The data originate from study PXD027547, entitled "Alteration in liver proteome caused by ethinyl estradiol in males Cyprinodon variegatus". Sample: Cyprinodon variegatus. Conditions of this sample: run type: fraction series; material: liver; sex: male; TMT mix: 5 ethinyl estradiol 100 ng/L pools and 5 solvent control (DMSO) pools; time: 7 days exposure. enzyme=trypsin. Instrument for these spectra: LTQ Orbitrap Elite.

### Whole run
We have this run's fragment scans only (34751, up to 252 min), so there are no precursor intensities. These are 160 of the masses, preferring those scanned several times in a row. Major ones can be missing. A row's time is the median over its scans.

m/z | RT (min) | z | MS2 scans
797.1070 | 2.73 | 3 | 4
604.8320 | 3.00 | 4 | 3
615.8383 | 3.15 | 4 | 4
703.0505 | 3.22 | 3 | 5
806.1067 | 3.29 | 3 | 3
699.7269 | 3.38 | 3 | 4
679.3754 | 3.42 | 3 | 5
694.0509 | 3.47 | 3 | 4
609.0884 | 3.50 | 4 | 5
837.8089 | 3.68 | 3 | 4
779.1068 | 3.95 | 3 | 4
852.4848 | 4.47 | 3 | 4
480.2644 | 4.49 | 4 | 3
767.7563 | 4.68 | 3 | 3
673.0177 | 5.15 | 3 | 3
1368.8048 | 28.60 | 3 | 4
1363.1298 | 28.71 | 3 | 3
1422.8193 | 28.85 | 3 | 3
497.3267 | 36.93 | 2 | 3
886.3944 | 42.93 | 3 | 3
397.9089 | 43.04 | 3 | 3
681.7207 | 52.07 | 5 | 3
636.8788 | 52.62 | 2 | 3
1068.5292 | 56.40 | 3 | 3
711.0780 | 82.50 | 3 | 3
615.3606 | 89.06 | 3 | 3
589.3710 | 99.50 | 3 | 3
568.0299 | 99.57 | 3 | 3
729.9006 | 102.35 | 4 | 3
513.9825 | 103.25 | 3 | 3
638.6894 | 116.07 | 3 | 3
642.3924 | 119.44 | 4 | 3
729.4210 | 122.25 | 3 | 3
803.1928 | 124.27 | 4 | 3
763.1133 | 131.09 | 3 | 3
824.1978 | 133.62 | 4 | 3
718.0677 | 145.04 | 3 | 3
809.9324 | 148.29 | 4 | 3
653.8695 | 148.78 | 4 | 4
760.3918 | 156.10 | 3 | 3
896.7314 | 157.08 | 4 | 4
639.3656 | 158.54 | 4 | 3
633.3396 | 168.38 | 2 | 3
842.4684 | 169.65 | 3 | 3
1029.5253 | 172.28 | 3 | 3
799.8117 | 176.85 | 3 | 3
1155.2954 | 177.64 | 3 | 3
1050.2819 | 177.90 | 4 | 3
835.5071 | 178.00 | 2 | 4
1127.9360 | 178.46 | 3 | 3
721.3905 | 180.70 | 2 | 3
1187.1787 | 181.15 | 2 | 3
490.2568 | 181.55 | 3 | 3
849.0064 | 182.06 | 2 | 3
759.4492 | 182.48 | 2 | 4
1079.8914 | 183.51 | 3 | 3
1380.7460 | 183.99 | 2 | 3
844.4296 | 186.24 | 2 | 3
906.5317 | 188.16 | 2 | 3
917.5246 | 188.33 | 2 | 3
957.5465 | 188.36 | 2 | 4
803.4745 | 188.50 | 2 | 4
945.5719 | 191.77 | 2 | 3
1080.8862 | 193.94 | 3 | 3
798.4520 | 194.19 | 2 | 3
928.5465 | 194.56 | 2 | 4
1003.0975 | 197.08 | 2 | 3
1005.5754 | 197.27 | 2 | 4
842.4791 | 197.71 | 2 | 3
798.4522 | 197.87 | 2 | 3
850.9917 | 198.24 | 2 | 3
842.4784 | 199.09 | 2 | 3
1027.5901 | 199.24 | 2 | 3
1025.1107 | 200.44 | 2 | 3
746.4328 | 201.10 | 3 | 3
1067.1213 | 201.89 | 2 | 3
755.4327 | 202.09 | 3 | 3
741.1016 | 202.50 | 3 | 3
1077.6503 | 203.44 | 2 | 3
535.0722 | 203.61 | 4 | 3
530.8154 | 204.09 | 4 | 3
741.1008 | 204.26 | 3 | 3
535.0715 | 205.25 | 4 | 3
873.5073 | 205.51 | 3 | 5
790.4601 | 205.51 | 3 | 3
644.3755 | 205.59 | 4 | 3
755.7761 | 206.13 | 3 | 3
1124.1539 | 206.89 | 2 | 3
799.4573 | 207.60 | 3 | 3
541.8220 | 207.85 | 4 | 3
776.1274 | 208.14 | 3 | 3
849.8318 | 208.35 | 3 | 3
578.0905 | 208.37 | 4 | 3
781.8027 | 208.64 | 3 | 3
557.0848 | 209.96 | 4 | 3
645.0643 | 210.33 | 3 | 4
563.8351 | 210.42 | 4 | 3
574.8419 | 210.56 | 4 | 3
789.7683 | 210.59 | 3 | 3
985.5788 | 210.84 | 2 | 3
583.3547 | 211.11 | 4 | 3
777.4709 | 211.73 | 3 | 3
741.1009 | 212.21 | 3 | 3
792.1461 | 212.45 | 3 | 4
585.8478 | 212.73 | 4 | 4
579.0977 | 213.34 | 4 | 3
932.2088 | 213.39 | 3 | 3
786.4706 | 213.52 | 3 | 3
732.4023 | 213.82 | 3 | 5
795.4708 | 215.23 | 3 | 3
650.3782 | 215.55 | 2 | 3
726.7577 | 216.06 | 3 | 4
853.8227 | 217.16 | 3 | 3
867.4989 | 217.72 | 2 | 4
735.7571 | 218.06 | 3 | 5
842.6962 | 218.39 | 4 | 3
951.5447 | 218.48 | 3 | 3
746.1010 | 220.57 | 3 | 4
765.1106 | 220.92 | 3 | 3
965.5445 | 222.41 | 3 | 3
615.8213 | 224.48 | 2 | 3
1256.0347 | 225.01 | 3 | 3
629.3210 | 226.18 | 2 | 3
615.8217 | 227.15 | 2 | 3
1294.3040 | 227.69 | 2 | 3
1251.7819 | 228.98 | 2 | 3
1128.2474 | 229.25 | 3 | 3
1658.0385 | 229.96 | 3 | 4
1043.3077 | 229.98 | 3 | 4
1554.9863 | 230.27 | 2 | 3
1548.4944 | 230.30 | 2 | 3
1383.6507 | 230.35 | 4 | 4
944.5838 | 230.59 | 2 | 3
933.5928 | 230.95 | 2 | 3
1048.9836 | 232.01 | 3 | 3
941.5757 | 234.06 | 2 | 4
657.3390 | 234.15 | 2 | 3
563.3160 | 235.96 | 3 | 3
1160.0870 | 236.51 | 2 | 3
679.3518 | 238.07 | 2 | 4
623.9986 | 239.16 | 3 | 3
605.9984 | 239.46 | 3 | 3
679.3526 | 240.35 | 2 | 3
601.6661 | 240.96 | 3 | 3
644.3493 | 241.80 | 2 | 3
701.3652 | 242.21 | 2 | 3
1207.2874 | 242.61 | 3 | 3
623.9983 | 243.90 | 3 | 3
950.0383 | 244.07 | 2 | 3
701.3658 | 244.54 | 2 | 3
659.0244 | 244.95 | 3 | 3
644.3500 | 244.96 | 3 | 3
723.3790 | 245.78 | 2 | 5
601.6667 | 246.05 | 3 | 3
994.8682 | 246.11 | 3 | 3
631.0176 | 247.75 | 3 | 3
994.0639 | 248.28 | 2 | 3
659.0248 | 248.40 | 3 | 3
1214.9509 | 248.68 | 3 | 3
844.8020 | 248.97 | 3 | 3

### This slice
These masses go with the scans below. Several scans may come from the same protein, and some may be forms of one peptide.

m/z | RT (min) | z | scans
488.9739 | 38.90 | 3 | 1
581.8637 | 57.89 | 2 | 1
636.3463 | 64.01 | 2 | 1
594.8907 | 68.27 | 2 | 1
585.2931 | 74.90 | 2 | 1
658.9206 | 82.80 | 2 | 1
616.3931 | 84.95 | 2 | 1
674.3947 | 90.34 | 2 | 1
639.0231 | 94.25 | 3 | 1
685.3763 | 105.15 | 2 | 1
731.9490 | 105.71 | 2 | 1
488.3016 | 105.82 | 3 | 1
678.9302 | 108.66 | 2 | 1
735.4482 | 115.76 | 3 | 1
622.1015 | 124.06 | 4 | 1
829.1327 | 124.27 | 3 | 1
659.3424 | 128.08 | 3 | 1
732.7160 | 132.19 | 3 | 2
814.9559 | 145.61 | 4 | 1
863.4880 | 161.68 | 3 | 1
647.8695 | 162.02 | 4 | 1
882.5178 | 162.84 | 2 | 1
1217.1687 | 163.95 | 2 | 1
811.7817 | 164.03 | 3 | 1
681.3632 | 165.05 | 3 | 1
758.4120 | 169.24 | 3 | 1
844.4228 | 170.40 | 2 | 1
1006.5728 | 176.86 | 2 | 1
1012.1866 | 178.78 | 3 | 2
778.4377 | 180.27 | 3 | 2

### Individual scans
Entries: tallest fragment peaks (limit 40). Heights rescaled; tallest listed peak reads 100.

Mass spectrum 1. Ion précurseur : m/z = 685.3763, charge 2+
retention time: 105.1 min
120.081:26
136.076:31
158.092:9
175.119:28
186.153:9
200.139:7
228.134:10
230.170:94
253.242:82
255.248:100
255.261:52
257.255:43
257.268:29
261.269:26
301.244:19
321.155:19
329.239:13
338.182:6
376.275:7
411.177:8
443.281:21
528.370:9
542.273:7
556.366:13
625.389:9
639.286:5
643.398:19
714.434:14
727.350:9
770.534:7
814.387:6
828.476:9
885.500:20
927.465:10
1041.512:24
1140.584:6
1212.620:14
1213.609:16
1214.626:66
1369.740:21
Fragment ions: 120.081 is imm(F), 136.076 is imm(Y), 158.092 is y1-NH3, 175.119 is y1, 230.170 is tag ion, 301.244 is a1, 321.155 is y2-NH3, 329.239 is b1, 338.182 is y2, 443.281 is b2, 528.370 is a3, 542.273 is y4, 556.366 is b3, 625.389 is b4-H2O, 639.286 is y5-NH3, 643.398 is b4, 714.434 is b5, 727.350 is y6, 814.387 is y7, 828.476 is b6, 885.500 is b7, 927.465 is y8, 1041.512 is y9, 1369.740 is precursor
Proposed peptides:
* [TMT6plex]-VNLSANGFYR: 0.99

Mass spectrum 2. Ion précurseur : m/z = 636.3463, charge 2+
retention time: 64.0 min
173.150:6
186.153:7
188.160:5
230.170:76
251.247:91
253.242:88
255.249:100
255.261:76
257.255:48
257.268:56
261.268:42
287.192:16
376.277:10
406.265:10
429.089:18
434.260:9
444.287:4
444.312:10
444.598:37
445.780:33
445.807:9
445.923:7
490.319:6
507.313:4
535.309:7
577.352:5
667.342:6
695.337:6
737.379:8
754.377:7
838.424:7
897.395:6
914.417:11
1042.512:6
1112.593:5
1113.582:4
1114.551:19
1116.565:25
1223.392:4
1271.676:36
Fragment ions: 230.170 is tag ion, 287.192 is b1, 376.277 is y1, 406.265 is a2, 434.260 is b2, 490.319 is y2, 507.313 is a3, 535.309 is b3, 577.352 is y3, 667.342 is a4, 695.337 is b4, 737.379 is y4, 838.424 is y5, 1271.676 is precursor
Proposed peptides:
* [TMT6plex]-GFTC[Carbamidomethyl]SNK[TMT6plex]: 0.90

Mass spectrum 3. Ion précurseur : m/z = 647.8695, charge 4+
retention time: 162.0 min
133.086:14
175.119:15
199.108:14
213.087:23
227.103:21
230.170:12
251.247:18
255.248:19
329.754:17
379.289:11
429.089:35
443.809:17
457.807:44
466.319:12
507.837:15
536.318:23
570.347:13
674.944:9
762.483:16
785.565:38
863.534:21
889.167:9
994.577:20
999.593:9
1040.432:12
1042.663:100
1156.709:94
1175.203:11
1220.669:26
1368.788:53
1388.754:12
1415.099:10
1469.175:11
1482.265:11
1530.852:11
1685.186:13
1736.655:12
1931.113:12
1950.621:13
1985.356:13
Fragment ions: 175.119 is y1, 199.108 is int PE-CO, 213.087 is int PD, 227.103 is int PE, 230.170 is tag ion, 457.807 is b4^2+, 536.318 is y4, 570.347 is b6-NH3^2+, 762.483 is y6, 785.565 is b3, 863.534 is y7, 994.577 is y8, 1042.663 is b5, 1156.709 is b6, 1220.669 is y10, 1368.788 is b8
Proposed peptides:
* [TMT6plex]-K[TMT6plex]VVEQNPDPEMTLLTFLR: 0.99

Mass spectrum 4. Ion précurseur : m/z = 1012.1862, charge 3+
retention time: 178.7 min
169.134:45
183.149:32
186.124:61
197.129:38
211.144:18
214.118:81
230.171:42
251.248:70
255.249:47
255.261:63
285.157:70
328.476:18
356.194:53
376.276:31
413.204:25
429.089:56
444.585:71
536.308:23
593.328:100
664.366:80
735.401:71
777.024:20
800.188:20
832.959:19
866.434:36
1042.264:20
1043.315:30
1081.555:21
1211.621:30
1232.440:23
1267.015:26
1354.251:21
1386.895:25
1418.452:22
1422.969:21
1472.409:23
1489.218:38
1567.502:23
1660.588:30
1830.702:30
Fragment ions: 186.124 is a2, 214.118 is b2, 230.171 is tag ion, 285.157 is b3, 356.194 is b4, 376.276 is y1, 413.204 is int PISD, 536.308 is y2, 593.328 is y3, 664.366 is y4, 735.401 is y5, 866.434 is y6, 1081.555 is b12-H2O
Proposed peptides:
* NVAAVGGNIMTASPISDLNPVFMAAGC[Carbamidomethyl]K[TMT6plex]: 0.90

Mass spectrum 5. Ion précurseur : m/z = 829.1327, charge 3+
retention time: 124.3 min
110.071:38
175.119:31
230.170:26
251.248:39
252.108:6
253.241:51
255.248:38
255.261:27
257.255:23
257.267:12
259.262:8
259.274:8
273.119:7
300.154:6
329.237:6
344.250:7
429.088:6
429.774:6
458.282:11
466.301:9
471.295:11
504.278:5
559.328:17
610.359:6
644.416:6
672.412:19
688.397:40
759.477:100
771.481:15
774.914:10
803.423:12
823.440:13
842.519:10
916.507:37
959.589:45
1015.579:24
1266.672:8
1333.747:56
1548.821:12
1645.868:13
Fragment ions: 110.071 is imm(H), 175.119 is y1, 230.170 is tag ion, 252.108 is int NH, 273.119 is y2-NH3, 300.154 is int LDA, 429.774 is b4^2+, 471.295 is b5-H2O^2+, 504.278 is y4, 610.359 is b7^2+, 688.397 is y6, 759.477 is b3, 803.423 is y7, 916.507 is y8, 959.589 is b5, 1015.579 is y9, 1266.672 is y11, 1333.747 is b8
Proposed peptides:
* [TMT6plex]-K[TMT6plex]GDVTPYNHVLDALTLDR: 0.99

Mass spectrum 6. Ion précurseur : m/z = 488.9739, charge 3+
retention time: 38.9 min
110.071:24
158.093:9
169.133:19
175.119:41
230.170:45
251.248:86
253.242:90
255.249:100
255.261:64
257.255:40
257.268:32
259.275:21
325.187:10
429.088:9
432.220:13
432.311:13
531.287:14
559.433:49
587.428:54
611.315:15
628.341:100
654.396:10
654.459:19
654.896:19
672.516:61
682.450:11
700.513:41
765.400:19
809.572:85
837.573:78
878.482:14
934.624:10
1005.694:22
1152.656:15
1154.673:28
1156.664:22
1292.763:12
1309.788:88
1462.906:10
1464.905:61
Fragment ions: 110.071 is imm(H), 158.093 is y1-NH3, 175.119 is y1, 230.170 is tag ion, 325.187 is int PVQ, 432.220 is y3, 531.287 is y4, 559.433 is a1, 587.428 is b1, 611.315 is y5-NH3, 628.341 is y5, 672.516 is a2, 700.513 is b2, 765.400 is y6, 809.572 is a3, 837.573 is b3, 878.482 is y7, 934.624 is b4, 1464.905 is precursor
Proposed peptides:
* [TMT6plex]-K[TMT6plex]LHPVQER: 0.99

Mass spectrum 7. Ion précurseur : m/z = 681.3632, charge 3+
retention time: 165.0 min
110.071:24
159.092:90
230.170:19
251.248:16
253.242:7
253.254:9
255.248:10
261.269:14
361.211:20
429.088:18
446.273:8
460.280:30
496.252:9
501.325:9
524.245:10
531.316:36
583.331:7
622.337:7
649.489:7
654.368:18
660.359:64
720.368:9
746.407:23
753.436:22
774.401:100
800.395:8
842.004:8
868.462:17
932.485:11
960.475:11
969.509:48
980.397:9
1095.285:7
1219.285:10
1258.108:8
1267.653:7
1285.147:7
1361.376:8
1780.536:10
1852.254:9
Fragment ions: 110.071 is imm(H), 159.092 is imm(W), 230.170 is tag ion, 361.211 is b1, 446.273 is y4, 460.280 is b2, 531.316 is b3, 583.331 is y5, 654.368 is y6, 660.359 is b4, 746.407 is a5, 753.436 is y7, 774.401 is b5, 868.462 is y8, 932.485 is a6, 960.475 is b6, 969.509 is y9
Proposed peptides:
* [TMT6plex]-MVAENWITDVAHTLGR: 0.99

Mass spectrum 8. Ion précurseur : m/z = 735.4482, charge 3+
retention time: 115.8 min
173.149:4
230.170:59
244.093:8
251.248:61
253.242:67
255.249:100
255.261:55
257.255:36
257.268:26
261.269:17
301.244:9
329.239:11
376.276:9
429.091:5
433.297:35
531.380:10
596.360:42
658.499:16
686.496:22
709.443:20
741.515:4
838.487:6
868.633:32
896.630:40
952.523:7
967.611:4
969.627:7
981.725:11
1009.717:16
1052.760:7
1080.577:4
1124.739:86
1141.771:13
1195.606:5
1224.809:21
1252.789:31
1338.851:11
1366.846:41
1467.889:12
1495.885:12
Fragment ions: 230.170 is tag ion, 244.093 is int DQ, 301.244 is a1, 329.239 is b1, 376.276 is y1, 433.297 is y2, 596.360 is y3, 658.499 is a2, 686.496 is b2, 709.443 is y4, 838.487 is y5, 868.633 is a4, 896.630 is b4, 952.523 is y6, 981.725 is a5, 1009.717 is b5, 1080.577 is y7, 1124.739 is b6, 1195.606 is y8, 1224.809 is a7, 1252.789 is b7, 1338.851 is a8, 1366.846 is b8, 1467.889 is a9, 1495.885 is b9
Proposed peptides:
* [TMT6plex]-VK[TMT6plex]PLLDQNELYGK[TMT6plex]: 0.99

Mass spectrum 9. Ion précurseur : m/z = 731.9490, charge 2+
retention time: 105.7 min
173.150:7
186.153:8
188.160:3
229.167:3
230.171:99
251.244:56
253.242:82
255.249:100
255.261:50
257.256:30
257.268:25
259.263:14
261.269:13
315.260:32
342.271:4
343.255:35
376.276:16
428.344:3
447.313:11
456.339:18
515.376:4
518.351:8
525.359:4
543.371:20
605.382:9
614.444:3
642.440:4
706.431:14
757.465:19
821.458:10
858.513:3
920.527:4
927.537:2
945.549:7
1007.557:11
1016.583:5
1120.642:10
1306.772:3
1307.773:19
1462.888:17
Fragment ions: 230.171 is tag ion, 315.260 is a1, 343.255 is b1, 376.276 is y1, 428.344 is a2, 447.313 is y2, 456.339 is b2, 515.376 is a3, 518.351 is y3, 525.359 is b3-H2O, 543.371 is b3, 605.382 is y4, 614.444 is a4, 642.440 is b4, 706.431 is y5, 757.465 is b5, 821.458 is y6, 858.513 is b6, 920.527 is y7, 927.537 is b7-H2O, 945.549 is b7, 1007.557 is y8, 1016.583 is b8, 1120.642 is y9, 1462.888 is precursor
Proposed peptides:
* [TMT6plex]-ILSVDTSAAK[TMT6plex]: 0.99

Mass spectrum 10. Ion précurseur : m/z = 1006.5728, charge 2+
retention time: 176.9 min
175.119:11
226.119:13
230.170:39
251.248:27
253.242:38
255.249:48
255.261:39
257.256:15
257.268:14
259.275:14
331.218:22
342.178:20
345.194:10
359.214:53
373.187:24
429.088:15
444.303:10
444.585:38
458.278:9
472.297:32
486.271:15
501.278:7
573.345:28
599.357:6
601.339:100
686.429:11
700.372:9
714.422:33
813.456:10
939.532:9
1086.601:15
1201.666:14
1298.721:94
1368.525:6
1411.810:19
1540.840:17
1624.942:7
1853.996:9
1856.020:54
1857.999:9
Fragment ions: 175.119 is y1, 226.119 is int PGA, 230.170 is tag ion, 331.218 is a1, 342.178 is y3-NH3, 359.214 is b1, 373.187 is int PGAF, 444.303 is a2, 472.297 is b2, 486.271 is int PGAFI, 501.278 is y5, 573.345 is a3, 599.357 is int PGAFIL, 601.339 is b3, 686.429 is a4, 700.372 is y8, 714.422 is b4, 813.456 is y9, 939.532 is b7, 1086.601 is b8, 1201.666 is y13, 1298.721 is y14, 1411.810 is y15, 1540.840 is y16
Proposed peptides:
* [TMT6plex]-ELELPGAFILGAAAAPSR: 0.99

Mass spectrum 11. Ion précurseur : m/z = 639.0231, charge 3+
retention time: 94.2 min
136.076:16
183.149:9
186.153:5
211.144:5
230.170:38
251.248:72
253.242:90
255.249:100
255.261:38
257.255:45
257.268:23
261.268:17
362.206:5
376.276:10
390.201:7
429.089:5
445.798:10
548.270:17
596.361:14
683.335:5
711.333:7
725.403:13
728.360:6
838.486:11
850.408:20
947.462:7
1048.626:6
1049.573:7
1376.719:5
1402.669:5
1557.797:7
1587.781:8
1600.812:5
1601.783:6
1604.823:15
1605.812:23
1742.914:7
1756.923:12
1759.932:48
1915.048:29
Fragment ions: 136.076 is imm(Y), 230.170 is tag ion, 362.206 is a1, 376.276 is y1, 390.201 is b1, 548.270 is b3, 596.361 is y3, 683.335 is a4, 711.333 is b4, 725.403 is y4, 838.486 is y5, 850.408 is b5-NH3, 947.462 is b6-NH3, 1048.626 is y7, 1376.719 is b10, 1915.048 is precursor
Proposed peptides:
* [TMT6plex]-C[Carbamidomethyl]TGYRPILEGYK[TMT6plex]: 0.99

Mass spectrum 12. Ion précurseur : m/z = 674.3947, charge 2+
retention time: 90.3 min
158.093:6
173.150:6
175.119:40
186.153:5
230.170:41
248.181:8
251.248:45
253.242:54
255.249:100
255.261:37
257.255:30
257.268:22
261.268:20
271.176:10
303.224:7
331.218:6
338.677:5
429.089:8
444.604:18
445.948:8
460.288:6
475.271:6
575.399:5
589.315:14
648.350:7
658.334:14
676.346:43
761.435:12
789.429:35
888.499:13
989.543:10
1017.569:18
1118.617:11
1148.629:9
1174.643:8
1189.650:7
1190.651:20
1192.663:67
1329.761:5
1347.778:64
Fragment ions: 158.093 is y1-NH3, 175.119 is y1, 230.170 is tag ion, 271.176 is y2-NH3, 303.224 is a1, 331.218 is b1, 460.288 is y4, 475.271 is b3, 589.315 is b4, 648.350 is a5, 658.334 is b5-H2O, 676.346 is b5, 761.435 is a6, 789.429 is b6, 888.499 is b7, 989.543 is b8, 1017.569 is y10, 1347.778 is precursor
Proposed peptides:
* [TMT6plex]-TGSNSLVTALR: 0.99

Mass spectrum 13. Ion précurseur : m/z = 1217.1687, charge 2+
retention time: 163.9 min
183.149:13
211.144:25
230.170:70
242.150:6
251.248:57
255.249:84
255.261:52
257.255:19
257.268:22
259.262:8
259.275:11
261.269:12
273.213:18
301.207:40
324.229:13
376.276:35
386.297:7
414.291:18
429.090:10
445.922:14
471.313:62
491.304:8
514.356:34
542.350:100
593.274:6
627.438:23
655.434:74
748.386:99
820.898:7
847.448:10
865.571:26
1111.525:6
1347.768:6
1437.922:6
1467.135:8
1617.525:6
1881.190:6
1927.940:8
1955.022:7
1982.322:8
Fragment ions: 183.149 is int LP-CO, 211.144 is int LP, 230.170 is tag ion, 242.150 is int IQ, 273.213 is a1, 301.207 is b1, 324.229 is int LPL, 376.276 is y1, 386.297 is a2, 414.291 is b2, 471.313 is b3, 491.304 is y2, 514.356 is a4, 542.350 is b4, 627.438 is a5, 655.434 is b5, 748.386 is y4, 847.448 is y5, 865.571 is b7
Proposed peptides:
* [TMT6plex]-AIGALPLIQGEYMVPC[Carbamidomethyl]DK[TMT6plex]: 0.99

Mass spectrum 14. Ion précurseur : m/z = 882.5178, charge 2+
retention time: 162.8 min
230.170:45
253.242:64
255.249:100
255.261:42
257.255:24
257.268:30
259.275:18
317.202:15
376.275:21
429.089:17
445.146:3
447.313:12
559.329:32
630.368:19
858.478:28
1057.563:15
Fragment ions: 230.170 is tag ion, 317.202 is b1, 376.275 is y1, 447.313 is y2, 559.329 is b3, 630.368 is b4, 858.478 is b6
Proposed peptides:
* [TMT6plex]-SLEALDQALFAK[TMT6plex]: 0.95

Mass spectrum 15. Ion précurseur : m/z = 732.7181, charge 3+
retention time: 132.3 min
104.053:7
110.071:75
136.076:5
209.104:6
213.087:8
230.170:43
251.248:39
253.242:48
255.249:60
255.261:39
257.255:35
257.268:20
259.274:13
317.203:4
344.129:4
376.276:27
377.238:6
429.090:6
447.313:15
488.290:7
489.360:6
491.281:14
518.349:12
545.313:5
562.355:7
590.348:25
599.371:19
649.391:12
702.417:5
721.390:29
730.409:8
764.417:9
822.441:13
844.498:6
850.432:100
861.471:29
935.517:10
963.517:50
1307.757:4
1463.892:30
Fragment ions: 104.053 is imm(M), 110.071 is imm(H), 136.076 is imm(Y), 209.104 is int HA, 213.087 is int PD, 230.170 is tag ion, 344.129 is int PDM, 376.276 is y1, 377.238 is b1, 447.313 is y2, 491.281 is b2, 518.349 is y3, 562.355 is a3, 590.348 is b3, 649.391 is y4, 721.390 is b4, 764.417 is y5, 822.441 is a5, 850.432 is b5, 861.471 is y6, 935.517 is a6, 963.517 is b6
Proposed peptides:
* [TMT6plex]-FNVMELHAYPDMAAK[TMT6plex] selected as M+1: 0.99

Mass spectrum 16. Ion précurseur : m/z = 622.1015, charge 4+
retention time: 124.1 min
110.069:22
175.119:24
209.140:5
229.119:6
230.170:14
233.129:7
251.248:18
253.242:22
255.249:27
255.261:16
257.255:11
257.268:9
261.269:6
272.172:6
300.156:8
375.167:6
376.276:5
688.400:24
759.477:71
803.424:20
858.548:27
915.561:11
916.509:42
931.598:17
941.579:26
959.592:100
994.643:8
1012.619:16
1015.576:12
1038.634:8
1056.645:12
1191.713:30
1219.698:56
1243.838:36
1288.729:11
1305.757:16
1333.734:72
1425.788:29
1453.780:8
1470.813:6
Same neutral mass as scan 5, in a different charge state and at about the same time. Recurring here: that scan's b3, b5, b8, y1, y6, y7, y8 and y9.
Fragment ions: 110.069 is imm(H), 175.119 is y1, 229.119 is int LD, 230.170 is tag ion, 300.156 is int LDA, 375.167 is int PYN, 688.400 is y6, 759.477 is b3, 803.424 is y7, 858.548 is b4, 916.509 is y8, 931.598 is a5, 941.579 is b5-H2O, 959.592 is b5, 1015.576 is y9, 1038.634 is b6-H2O, 1056.645 is b6, 1191.713 is a7, 1219.698 is b7, 1305.757 is a8, 1333.734 is b8, 1453.780 is b9-NH3, 1470.813 is b9
Proposed peptides:
* [TMT6plex]-K[TMT6plex]GDVTPYNHVLDALTLDR: 0.99

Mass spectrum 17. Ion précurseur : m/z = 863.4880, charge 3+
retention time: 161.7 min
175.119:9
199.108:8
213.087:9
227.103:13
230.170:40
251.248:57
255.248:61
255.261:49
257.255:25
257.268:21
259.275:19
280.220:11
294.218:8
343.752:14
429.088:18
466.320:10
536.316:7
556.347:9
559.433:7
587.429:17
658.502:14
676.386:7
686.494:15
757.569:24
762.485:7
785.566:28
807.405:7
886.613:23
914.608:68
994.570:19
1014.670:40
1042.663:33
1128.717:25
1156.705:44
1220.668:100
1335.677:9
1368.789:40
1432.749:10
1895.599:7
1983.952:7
Same neutral mass as scan 3, in a different charge state and at about the same time. The peaks in common include scan 3's b5, b6, b8, y1, y4, y6, y8 and y10.
Fragment ions: 175.119 is y1, 199.108 is int PE-CO, 213.087 is int PD, 227.103 is int PE, 230.170 is tag ion, 294.218 is b1^2+, 343.752 is b2^2+, 536.316 is y4, 559.433 is a1, 587.429 is b1, 658.502 is a2, 676.386 is b8-NH3^2+, 686.494 is b2, 757.569 is a3, 762.485 is y6, 785.566 is b3, 886.613 is a4, 914.608 is b4, 994.570 is y8, 1014.670 is a5, 1042.663 is b5, 1128.717 is a6, 1156.705 is b6, 1220.668 is y10, 1368.789 is b8, 1432.749 is y12
Proposed peptides:
* [TMT6plex]-K[TMT6plex]VVEQNPDPEMTLLTFLR: 0.99

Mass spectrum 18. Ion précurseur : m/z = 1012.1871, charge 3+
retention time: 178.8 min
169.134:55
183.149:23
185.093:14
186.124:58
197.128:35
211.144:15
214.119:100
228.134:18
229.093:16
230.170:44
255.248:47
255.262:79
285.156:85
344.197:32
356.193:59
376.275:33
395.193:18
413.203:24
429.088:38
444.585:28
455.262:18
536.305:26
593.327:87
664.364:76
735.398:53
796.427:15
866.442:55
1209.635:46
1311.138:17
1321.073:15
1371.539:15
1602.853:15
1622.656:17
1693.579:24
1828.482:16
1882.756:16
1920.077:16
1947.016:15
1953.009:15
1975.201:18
Same precursor as scan 4 and at about the same time. Shared peaks include that scan's b3, b4, y1, y2, y3, y4, y5 and y6.
Fragment ions: 169.134 is int PV-CO, 183.149 is int PI-CO, 185.093 is int SP, 186.124 is a2, 197.128 is int PV, 211.144 is int PI, 214.119 is b2, 228.134 is int NI, 229.093 is int GGN, 230.170 is tag ion, 285.156 is b3, 344.197 is int PVF, 356.193 is b4, 376.275 is y1, 413.203 is int PISD, 455.262 is b5, 536.305 is y2, 593.327 is y3, 664.364 is y4, 735.398 is y5, 796.427 is b9, 866.442 is y6, 1209.635 is y9
Proposed peptides:
* NVAAVGGNIMTASPISDLNPVFMAAGC[Carbamidomethyl]K[TMT6plex]: 0.90

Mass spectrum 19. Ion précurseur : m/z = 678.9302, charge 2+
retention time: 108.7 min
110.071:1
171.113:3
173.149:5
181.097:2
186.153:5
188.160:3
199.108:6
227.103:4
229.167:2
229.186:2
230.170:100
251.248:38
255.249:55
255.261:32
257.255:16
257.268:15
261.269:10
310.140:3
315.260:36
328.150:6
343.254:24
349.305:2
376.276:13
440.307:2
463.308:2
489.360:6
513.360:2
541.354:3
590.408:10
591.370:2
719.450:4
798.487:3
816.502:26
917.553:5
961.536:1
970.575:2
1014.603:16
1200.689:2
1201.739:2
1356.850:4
Fragment ions: 230.170 is tag ion, 310.140 is int TPE-H2O, 315.260 is a1, 328.150 is int TPE, 343.254 is b1, 376.276 is y1, 440.307 is b2, 489.360 is y2, 513.360 is a3, 541.354 is b3, 590.408 is y3, 719.450 is y4, 798.487 is y5-H2O, 816.502 is y5, 917.553 is y6, 1014.603 is y7, 1356.850 is precursor
Proposed peptides:
* [TMT6plex]-IPTPETLK[TMT6plex]: 0.50
* [TMT6plex]-LPTPETLK[TMT6plex]: 0.50

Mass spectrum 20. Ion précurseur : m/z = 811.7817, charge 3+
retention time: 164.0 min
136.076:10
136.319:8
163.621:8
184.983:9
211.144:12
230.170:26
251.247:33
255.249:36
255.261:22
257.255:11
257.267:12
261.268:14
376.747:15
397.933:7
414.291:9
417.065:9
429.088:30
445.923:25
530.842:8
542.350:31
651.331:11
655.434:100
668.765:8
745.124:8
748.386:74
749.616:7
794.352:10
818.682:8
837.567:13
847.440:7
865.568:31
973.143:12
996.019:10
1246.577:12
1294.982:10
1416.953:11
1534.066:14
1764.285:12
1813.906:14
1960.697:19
The same neutral mass as scan 13, in a different charge state and at about the same time. The peaks in common include that scan's b2, b4, b5, b7 and y4.
Fragment ions: 136.076 is imm(Y), 230.170 is tag ion, 414.291 is b2, 542.350 is b4, 651.331 is y3, 655.434 is b5, 748.386 is y4, 865.568 is b7
Proposed peptides:
* [TMT6plex]-AIGALPLIQGEYMVPC[Carbamidomethyl]DK[TMT6plex]: 0.90

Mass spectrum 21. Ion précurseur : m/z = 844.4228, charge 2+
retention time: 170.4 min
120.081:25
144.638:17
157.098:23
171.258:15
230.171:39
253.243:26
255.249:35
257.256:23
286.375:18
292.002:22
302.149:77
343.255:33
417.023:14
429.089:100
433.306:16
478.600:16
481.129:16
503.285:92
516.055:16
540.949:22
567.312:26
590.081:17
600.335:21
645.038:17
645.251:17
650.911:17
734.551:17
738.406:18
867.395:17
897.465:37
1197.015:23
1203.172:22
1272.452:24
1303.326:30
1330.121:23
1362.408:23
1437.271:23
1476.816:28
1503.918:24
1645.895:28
Fragment ions: 120.081 is imm(F), 230.171 is tag ion, 302.149 is y2, 343.255 is b1, 503.285 is b2, 600.335 is b3, 897.465 is b6
Proposed peptides:
* [TMT6plex]-LC[Carbamidomethyl]PPAEPGTFSPW: 0.65
* other: 0.35

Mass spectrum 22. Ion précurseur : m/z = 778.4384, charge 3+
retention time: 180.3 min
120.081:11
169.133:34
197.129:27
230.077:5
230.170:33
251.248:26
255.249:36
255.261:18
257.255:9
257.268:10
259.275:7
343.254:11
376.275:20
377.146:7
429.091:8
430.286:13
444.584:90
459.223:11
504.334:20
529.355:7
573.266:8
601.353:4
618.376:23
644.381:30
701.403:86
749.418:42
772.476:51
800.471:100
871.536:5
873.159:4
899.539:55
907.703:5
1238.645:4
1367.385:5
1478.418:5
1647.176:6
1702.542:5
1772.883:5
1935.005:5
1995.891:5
Fragment ions: 120.081 is imm(F), 169.133 is int VP-CO, 197.129 is int VP, 230.077 is int DN, 230.170 is tag ion, 343.254 is b1, 376.275 is y1, 377.146 is int FDN, 430.286 is b2, 459.223 is int PVFD, 504.334 is y2, 529.355 is b3, 573.266 is int PVFDN, 601.353 is y3-NH3, 618.376 is y3, 644.381 is b4, 701.403 is b5, 749.418 is y4, 772.476 is a6, 800.471 is b6, 899.539 is b7, 1238.645 is y8
Proposed peptides:
* [TMT6plex]-ISVDGVVPVFDNIMNQK[TMT6plex]: 0.99

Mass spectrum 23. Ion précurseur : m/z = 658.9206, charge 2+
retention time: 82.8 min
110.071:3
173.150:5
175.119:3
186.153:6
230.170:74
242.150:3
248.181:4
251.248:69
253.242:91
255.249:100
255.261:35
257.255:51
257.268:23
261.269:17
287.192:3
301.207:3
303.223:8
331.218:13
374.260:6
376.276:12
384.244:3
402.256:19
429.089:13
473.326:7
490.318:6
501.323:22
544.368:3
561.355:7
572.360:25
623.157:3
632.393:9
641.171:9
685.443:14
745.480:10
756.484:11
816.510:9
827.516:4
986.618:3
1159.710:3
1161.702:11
Fragment ions: 230.170 is tag ion, 242.150 is int AVA, 303.223 is a1, 331.218 is b1, 374.260 is a2, 376.276 is y1, 384.244 is b2-H2O, 402.256 is b2, 473.326 is a3, 490.318 is y2, 501.323 is b3, 544.368 is a4, 561.355 is y3, 572.360 is b4, 632.393 is y4, 685.443 is b5, 745.480 is y5, 756.484 is b6, 816.510 is y6, 827.516 is b7, 986.618 is y8
Proposed peptides:
* [TMT6plex]-TAVALAANK[TMT6plex]: 0.99

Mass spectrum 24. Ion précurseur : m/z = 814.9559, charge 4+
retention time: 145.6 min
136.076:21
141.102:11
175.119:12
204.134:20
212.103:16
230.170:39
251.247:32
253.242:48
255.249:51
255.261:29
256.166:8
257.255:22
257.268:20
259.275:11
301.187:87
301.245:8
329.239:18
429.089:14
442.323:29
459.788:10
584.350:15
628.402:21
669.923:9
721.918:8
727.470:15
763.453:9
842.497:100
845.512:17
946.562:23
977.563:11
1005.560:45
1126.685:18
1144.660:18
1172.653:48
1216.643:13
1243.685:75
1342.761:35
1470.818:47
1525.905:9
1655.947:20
Fragment ions: 175.119 is y1, 230.170 is tag ion, 584.350 is y5, 669.923 is y10^2+, 845.512 is b3, 946.562 is b4, 1126.685 is y8, 1144.660 is a6, 1172.653 is b6, 1243.685 is b7, 1342.761 is b8, 1470.818 is b9, 1655.947 is y13
Proposed peptides:
* [TMT6plex]-EK[TMT6plex]ETPEAVQMMADVLGQK[TMT6plex]PAQLR: 0.99

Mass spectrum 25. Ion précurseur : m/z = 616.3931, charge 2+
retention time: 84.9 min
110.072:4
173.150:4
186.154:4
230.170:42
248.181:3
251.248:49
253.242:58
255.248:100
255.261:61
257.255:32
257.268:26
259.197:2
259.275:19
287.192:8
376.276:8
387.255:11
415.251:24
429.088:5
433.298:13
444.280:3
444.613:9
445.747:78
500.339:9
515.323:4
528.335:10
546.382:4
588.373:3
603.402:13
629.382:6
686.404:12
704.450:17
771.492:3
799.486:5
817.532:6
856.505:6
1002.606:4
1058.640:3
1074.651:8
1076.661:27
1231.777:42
Fragment ions: 230.170 is tag ion, 259.197 is a1, 287.192 is b1, 376.276 is y1, 387.255 is a2, 415.251 is b2, 433.298 is y2, 500.339 is a3, 528.335 is b3, 546.382 is y3, 603.402 is y4, 629.382 is b4, 686.404 is b5, 704.450 is y5, 771.492 is a6, 799.486 is b6, 817.532 is y6, 856.505 is b7, 1231.777 is precursor
Proposed peptides:
* [TMT6plex]-GQITGLGK[TMT6plex]: 0.99

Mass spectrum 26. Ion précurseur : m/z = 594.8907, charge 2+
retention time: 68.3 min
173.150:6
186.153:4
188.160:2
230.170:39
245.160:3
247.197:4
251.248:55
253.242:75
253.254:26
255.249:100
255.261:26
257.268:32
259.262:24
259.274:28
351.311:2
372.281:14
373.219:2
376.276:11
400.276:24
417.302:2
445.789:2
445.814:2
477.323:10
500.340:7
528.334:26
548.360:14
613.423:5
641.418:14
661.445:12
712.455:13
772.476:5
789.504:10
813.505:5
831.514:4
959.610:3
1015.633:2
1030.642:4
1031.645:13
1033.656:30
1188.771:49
Fragment ions: 230.170 is tag ion, 372.281 is a2, 376.276 is y1, 400.276 is b2, 477.323 is y2, 500.340 is a3, 528.334 is b3, 548.360 is y3, 613.423 is a4, 641.418 is b4, 661.445 is y4, 712.455 is b5, 772.476 is y5-NH3, 789.504 is y5, 813.505 is b6, 1188.771 is precursor
Proposed peptides:
* [TMT6plex]-GLQLATK[TMT6plex]: 0.20
* [TMT6plex]-GLQALTK[TMT6plex]: 0.05
* other: 0.75

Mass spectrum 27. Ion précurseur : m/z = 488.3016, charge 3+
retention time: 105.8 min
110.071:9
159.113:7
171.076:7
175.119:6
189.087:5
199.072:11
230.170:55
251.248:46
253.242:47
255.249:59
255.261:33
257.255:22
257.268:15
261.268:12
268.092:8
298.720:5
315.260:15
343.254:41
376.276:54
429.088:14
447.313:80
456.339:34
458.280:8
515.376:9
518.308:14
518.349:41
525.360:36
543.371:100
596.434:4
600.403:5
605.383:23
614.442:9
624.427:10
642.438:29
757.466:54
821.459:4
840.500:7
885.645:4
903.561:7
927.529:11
The same neutral mass as scan 9, in a different charge state and at about the same time. The peaks in common include that scan's b3, b4, b5, y1, y2, y3, y4 and y6.
Fragment ions: 171.076 is int TS-H2O, 189.087 is int TS, 230.170 is tag ion, 315.260 is a1, 343.254 is b1, 376.276 is y1, 447.313 is y2, 456.339 is b2, 515.376 is a3, 518.349 is y3, 525.360 is b3-H2O, 543.371 is b3, 605.383 is y4, 614.442 is a4, 624.427 is b4-H2O, 642.438 is b4, 757.466 is b5, 821.459 is y6, 840.500 is b6-H2O, 927.529 is b7-H2O
Proposed peptides:
* [TMT6plex]-ILSVDTSAAK[TMT6plex]: 0.99

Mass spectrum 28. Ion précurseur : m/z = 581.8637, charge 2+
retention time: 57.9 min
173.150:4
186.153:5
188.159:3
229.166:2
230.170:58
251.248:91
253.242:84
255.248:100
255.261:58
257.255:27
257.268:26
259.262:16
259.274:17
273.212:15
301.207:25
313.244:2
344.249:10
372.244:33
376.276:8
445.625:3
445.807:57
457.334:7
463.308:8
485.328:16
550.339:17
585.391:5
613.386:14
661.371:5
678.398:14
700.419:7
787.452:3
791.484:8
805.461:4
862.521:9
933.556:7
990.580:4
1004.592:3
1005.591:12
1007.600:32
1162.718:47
Fragment ions: 230.170 is tag ion, 273.212 is a1, 301.207 is b1, 344.249 is a2, 372.244 is b2, 376.276 is y1, 457.334 is a3, 463.308 is y2, 485.328 is b3, 550.339 is y3, 585.391 is a4, 613.386 is b4, 661.371 is y4-NH3, 678.398 is y4, 700.419 is b5, 787.452 is b6, 791.484 is y5, 862.521 is y6, 1162.718 is precursor
Proposed peptides:
* [TMT6plex]-AALQSSK[TMT6plex]: 0.99

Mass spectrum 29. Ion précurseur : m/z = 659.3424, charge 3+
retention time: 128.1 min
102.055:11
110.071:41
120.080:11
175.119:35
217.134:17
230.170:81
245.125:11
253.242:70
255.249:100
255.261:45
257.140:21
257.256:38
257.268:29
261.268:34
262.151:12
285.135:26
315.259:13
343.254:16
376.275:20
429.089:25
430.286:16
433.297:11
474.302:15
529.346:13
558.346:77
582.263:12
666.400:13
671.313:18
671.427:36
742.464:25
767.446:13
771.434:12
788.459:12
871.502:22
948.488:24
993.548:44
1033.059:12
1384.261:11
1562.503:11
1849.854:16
Fragment ions: 102.055 is imm(E), 110.071 is imm(H), 120.080 is imm(F), 175.119 is y1, 245.125 is y2-NH3, 257.140 is a2, 262.151 is y2, 285.135 is b2, 474.302 is y4, 582.263 is b5-H2O, 671.313 is b6, 771.434 is y7-NH3, 788.459 is y7, 948.488 is y8
Proposed peptides:
* HFEVSAPFIC[Carbamidomethyl]QSVLVSR: 0.90

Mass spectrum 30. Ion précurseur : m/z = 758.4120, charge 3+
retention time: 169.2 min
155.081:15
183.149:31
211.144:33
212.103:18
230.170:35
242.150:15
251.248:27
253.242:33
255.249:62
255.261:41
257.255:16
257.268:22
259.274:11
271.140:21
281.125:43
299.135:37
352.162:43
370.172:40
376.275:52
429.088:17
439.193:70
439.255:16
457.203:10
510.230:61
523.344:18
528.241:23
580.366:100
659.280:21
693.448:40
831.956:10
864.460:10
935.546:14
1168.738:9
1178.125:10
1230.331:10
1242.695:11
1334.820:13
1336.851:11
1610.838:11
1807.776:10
Fragment ions: nothing assigned
Proposed peptides: no reliable match

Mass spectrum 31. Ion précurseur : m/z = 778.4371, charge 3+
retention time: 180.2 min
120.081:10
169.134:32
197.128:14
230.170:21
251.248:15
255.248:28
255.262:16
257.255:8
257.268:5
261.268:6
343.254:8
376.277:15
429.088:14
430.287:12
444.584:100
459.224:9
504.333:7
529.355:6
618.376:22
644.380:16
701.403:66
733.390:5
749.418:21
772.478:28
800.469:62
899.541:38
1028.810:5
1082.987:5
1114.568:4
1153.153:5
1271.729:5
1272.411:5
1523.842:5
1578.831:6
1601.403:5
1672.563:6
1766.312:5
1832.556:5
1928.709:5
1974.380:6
Same precursor as scan 22 and at about the same time. Recurring here: that scan's b4, b5, b6, b7, y1, y2, y3 and y4.
Fragment ions: 120.081 is imm(F), 169.134 is int VP-CO, 197.128 is int VP, 230.170 is tag ion, 343.254 is b1, 376.277 is y1, 430.287 is b2, 459.224 is int PVFD, 504.333 is y2, 529.355 is b3, 618.376 is y3, 644.380 is b4, 701.403 is b5, 749.418 is y4, 772.478 is a6, 800.469 is b6, 899.541 is b7
Proposed peptides:
* [TMT6plex]-ISVDGVVPVFDNIMNQK[TMT6plex]: 0.99

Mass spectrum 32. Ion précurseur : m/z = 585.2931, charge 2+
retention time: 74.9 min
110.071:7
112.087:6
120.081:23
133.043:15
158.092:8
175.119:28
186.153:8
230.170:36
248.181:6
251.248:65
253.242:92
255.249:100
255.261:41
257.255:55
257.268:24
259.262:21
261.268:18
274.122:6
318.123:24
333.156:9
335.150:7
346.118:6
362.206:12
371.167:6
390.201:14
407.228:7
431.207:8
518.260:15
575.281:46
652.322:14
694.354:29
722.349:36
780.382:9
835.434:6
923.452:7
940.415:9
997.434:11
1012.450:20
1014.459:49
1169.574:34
Fragment ions: 112.087 is imm(R-NH3), 120.081 is imm(F), 133.043 is imm(C(cam)), 158.092 is y1-NH3, 175.119 is y1, 230.170 is tag ion, 318.123 is y2-NH3, 333.156 is int QGF, 335.150 is y2, 362.206 is a1, 390.201 is b1, 431.207 is y3-NH3, 518.260 is b2, 575.281 is b3, 652.322 is y5, 694.354 is a4, 722.349 is b4, 780.382 is y6, 835.434 is b5, 1169.574 is precursor
Proposed peptides:
* [TMT6plex]-C[Carbamidomethyl]QGFLC[Carbamidomethyl]R: 0.99

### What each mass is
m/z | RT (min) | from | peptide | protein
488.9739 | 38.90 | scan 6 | [TMT6plex]-K[TMT6plex]LHPVQER | Xanthine dehydrogenase/oxidase (A0A3Q2CXN6)
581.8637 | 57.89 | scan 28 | [TMT6plex]-AALQSSK[TMT6plex] | Xanthine dehydrogenase/oxidase (A0A3Q2CXN6)
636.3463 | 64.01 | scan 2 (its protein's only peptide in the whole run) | [TMT6plex]-GFTC[Carbamidomethyl]SNK[TMT6plex] | Anoctamin (A0A3Q2DWL9) (rests on one peptide)
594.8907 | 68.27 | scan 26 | [TMT6plex]-GLQLATK[TMT6plex] (only a guess) | -
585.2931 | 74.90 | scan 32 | [TMT6plex]-C[Carbamidomethyl]QGFLC[Carbamidomethyl]R | Xanthine dehydrogenase/oxidase (A0A3Q2CXN6)
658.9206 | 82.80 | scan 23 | [TMT6plex]-TAVALAANK[TMT6plex] | Xanthine dehydrogenase/oxidase (A0A3Q2CXN6)
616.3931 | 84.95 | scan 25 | [TMT6plex]-GQITGLGK[TMT6plex] | Villin-like (A0A3Q2DU36)
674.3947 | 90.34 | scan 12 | [TMT6plex]-TGSNSLVTALR | Chromosome 11 open reading frame 54 (A0A3Q2CDL4)
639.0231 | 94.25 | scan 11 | [TMT6plex]-C[Carbamidomethyl]TGYRPILEGYK[TMT6plex] | Xanthine dehydrogenase/oxidase (A0A3Q2CXN6)
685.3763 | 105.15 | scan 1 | [TMT6plex]-VNLSANGFYR | Xanthine dehydrogenase/oxidase (A0A3Q2CXN6)
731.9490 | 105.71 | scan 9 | [TMT6plex]-ILSVDTSAAK[TMT6plex] | Xanthine dehydrogenase/oxidase (A0A3Q2CXN6)
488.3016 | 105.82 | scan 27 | [TMT6plex]-ILSVDTSAAK[TMT6plex] | Xanthine dehydrogenase/oxidase (A0A3Q2CXN6)
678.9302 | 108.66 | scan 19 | [TMT6plex]-IPTPETLK[TMT6plex] (I or L uncertain) | Cathepsin D (A0A3Q2FFT0)
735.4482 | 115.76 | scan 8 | [TMT6plex]-VK[TMT6plex]PLLDQNELYGK[TMT6plex] | Splicing factor 3a, subunit 3 (A0A3Q2E021)
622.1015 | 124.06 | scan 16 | [TMT6plex]-K[TMT6plex]GDVTPYNHVLDALTLDR | Xanthine dehydrogenase/oxidase (A0A3Q2CXN6)
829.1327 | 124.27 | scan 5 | [TMT6plex]-K[TMT6plex]GDVTPYNHVLDALTLDR | Xanthine dehydrogenase/oxidase (A0A3Q2CXN6)
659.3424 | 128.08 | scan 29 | HFEVSAPFIC[Carbamidomethyl]QSVLVSR | Chromosome 11 open reading frame 54 (A0A3Q2CDL4)
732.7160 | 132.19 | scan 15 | [TMT6plex]-FNVMELHAYPDMAAK[TMT6plex] selected as M+1 | Villin-like (A0A3Q2DU36)
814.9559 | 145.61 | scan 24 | [TMT6plex]-EK[TMT6plex]ETPEAVQMMADVLGQK[TMT6plex]PAQLR | Villin-like (A0A3Q2DU36)
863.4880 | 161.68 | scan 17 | [TMT6plex]-K[TMT6plex]VVEQNPDPEMTLLTFLR | Xanthine dehydrogenase/oxidase (A0A3Q2CXN6)
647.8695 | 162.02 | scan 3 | [TMT6plex]-K[TMT6plex]VVEQNPDPEMTLLTFLR | Xanthine dehydrogenase/oxidase (A0A3Q2CXN6)
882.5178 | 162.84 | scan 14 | [TMT6plex]-SLEALDQALFAK[TMT6plex] | Splicing factor 3a, subunit 3 (A0A3Q2E021)
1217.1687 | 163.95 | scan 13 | [TMT6plex]-AIGALPLIQGEYMVPC[Carbamidomethyl]DK[TMT6plex] | Cathepsin D (A0A3Q2FFT0)
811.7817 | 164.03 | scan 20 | [TMT6plex]-AIGALPLIQGEYMVPC[Carbamidomethyl]DK[TMT6plex] | Cathepsin D (A0A3Q2FFT0)
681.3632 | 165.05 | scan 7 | [TMT6plex]-MVAENWITDVAHTLGR | Xanthine dehydrogenase/oxidase (A0A3Q2CXN6)
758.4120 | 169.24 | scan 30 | unlabelled | -
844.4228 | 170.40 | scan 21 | [TMT6plex]-LC[Carbamidomethyl]PPAEPGTFSPW (uncertain) | Xanthine dehydrogenase/oxidase (A0A3Q2CXN6), if the peptide is right
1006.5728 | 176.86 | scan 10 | [TMT6plex]-ELELPGAFILGAAAAPSR | Chromosome 11 open reading frame 54 (A0A3Q2CDL4)
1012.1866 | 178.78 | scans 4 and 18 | NVAAVGGNIMTASPISDLNPVFMAAGC[Carbamidomethyl]K[TMT6plex] | Xanthine dehydrogenase/oxidase (A0A3Q2CXN6)
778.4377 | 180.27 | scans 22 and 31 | [TMT6plex]-ISVDGVVPVFDNIMNQK[TMT6plex] | Cathepsin D (A0A3Q2FFT0)

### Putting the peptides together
- Scans 1, 3, 4, 5, 6, 7, 9, 11, 16, 17, 18, 23, 27, 28 and 32: 11 peptides of Xanthine dehydrogenase/oxidase (A0A3Q2CXN6). These scans cover residues 25-42, 108-115, 161-172, 196-202, 362-389, 634-643, 827-835, 913-919, 938-953, 966-983 and 1142-1151 of its 1346 residues. Scan 21 may belong here too.
- Scans 8 and 14: 2 peptides of Splicing factor 3a, subunit 3 (A0A3Q2E021). These scans cover residues 193-205 and 285-296 of its 494 residues.
- Scans 10, 12 and 29: 3 peptides of Chromosome 11 open reading frame 54 (A0A3Q2CDL4). These scans cover residues 135-152, 228-238 and 289-305 of its 364 residues.
- Scans 13, 19, 20, 22 and 31: 3 peptides of Cathepsin D (A0A3Q2FFT0). These scans cover residues 62-69, 192-208 and 300-317 of its 396 residues.
- Scans 15, 24 and 25: 3 peptides of Villin-like (A0A3Q2DU36). These scans cover residues 216-238, 354-361 and 376-390 of its 851 residues.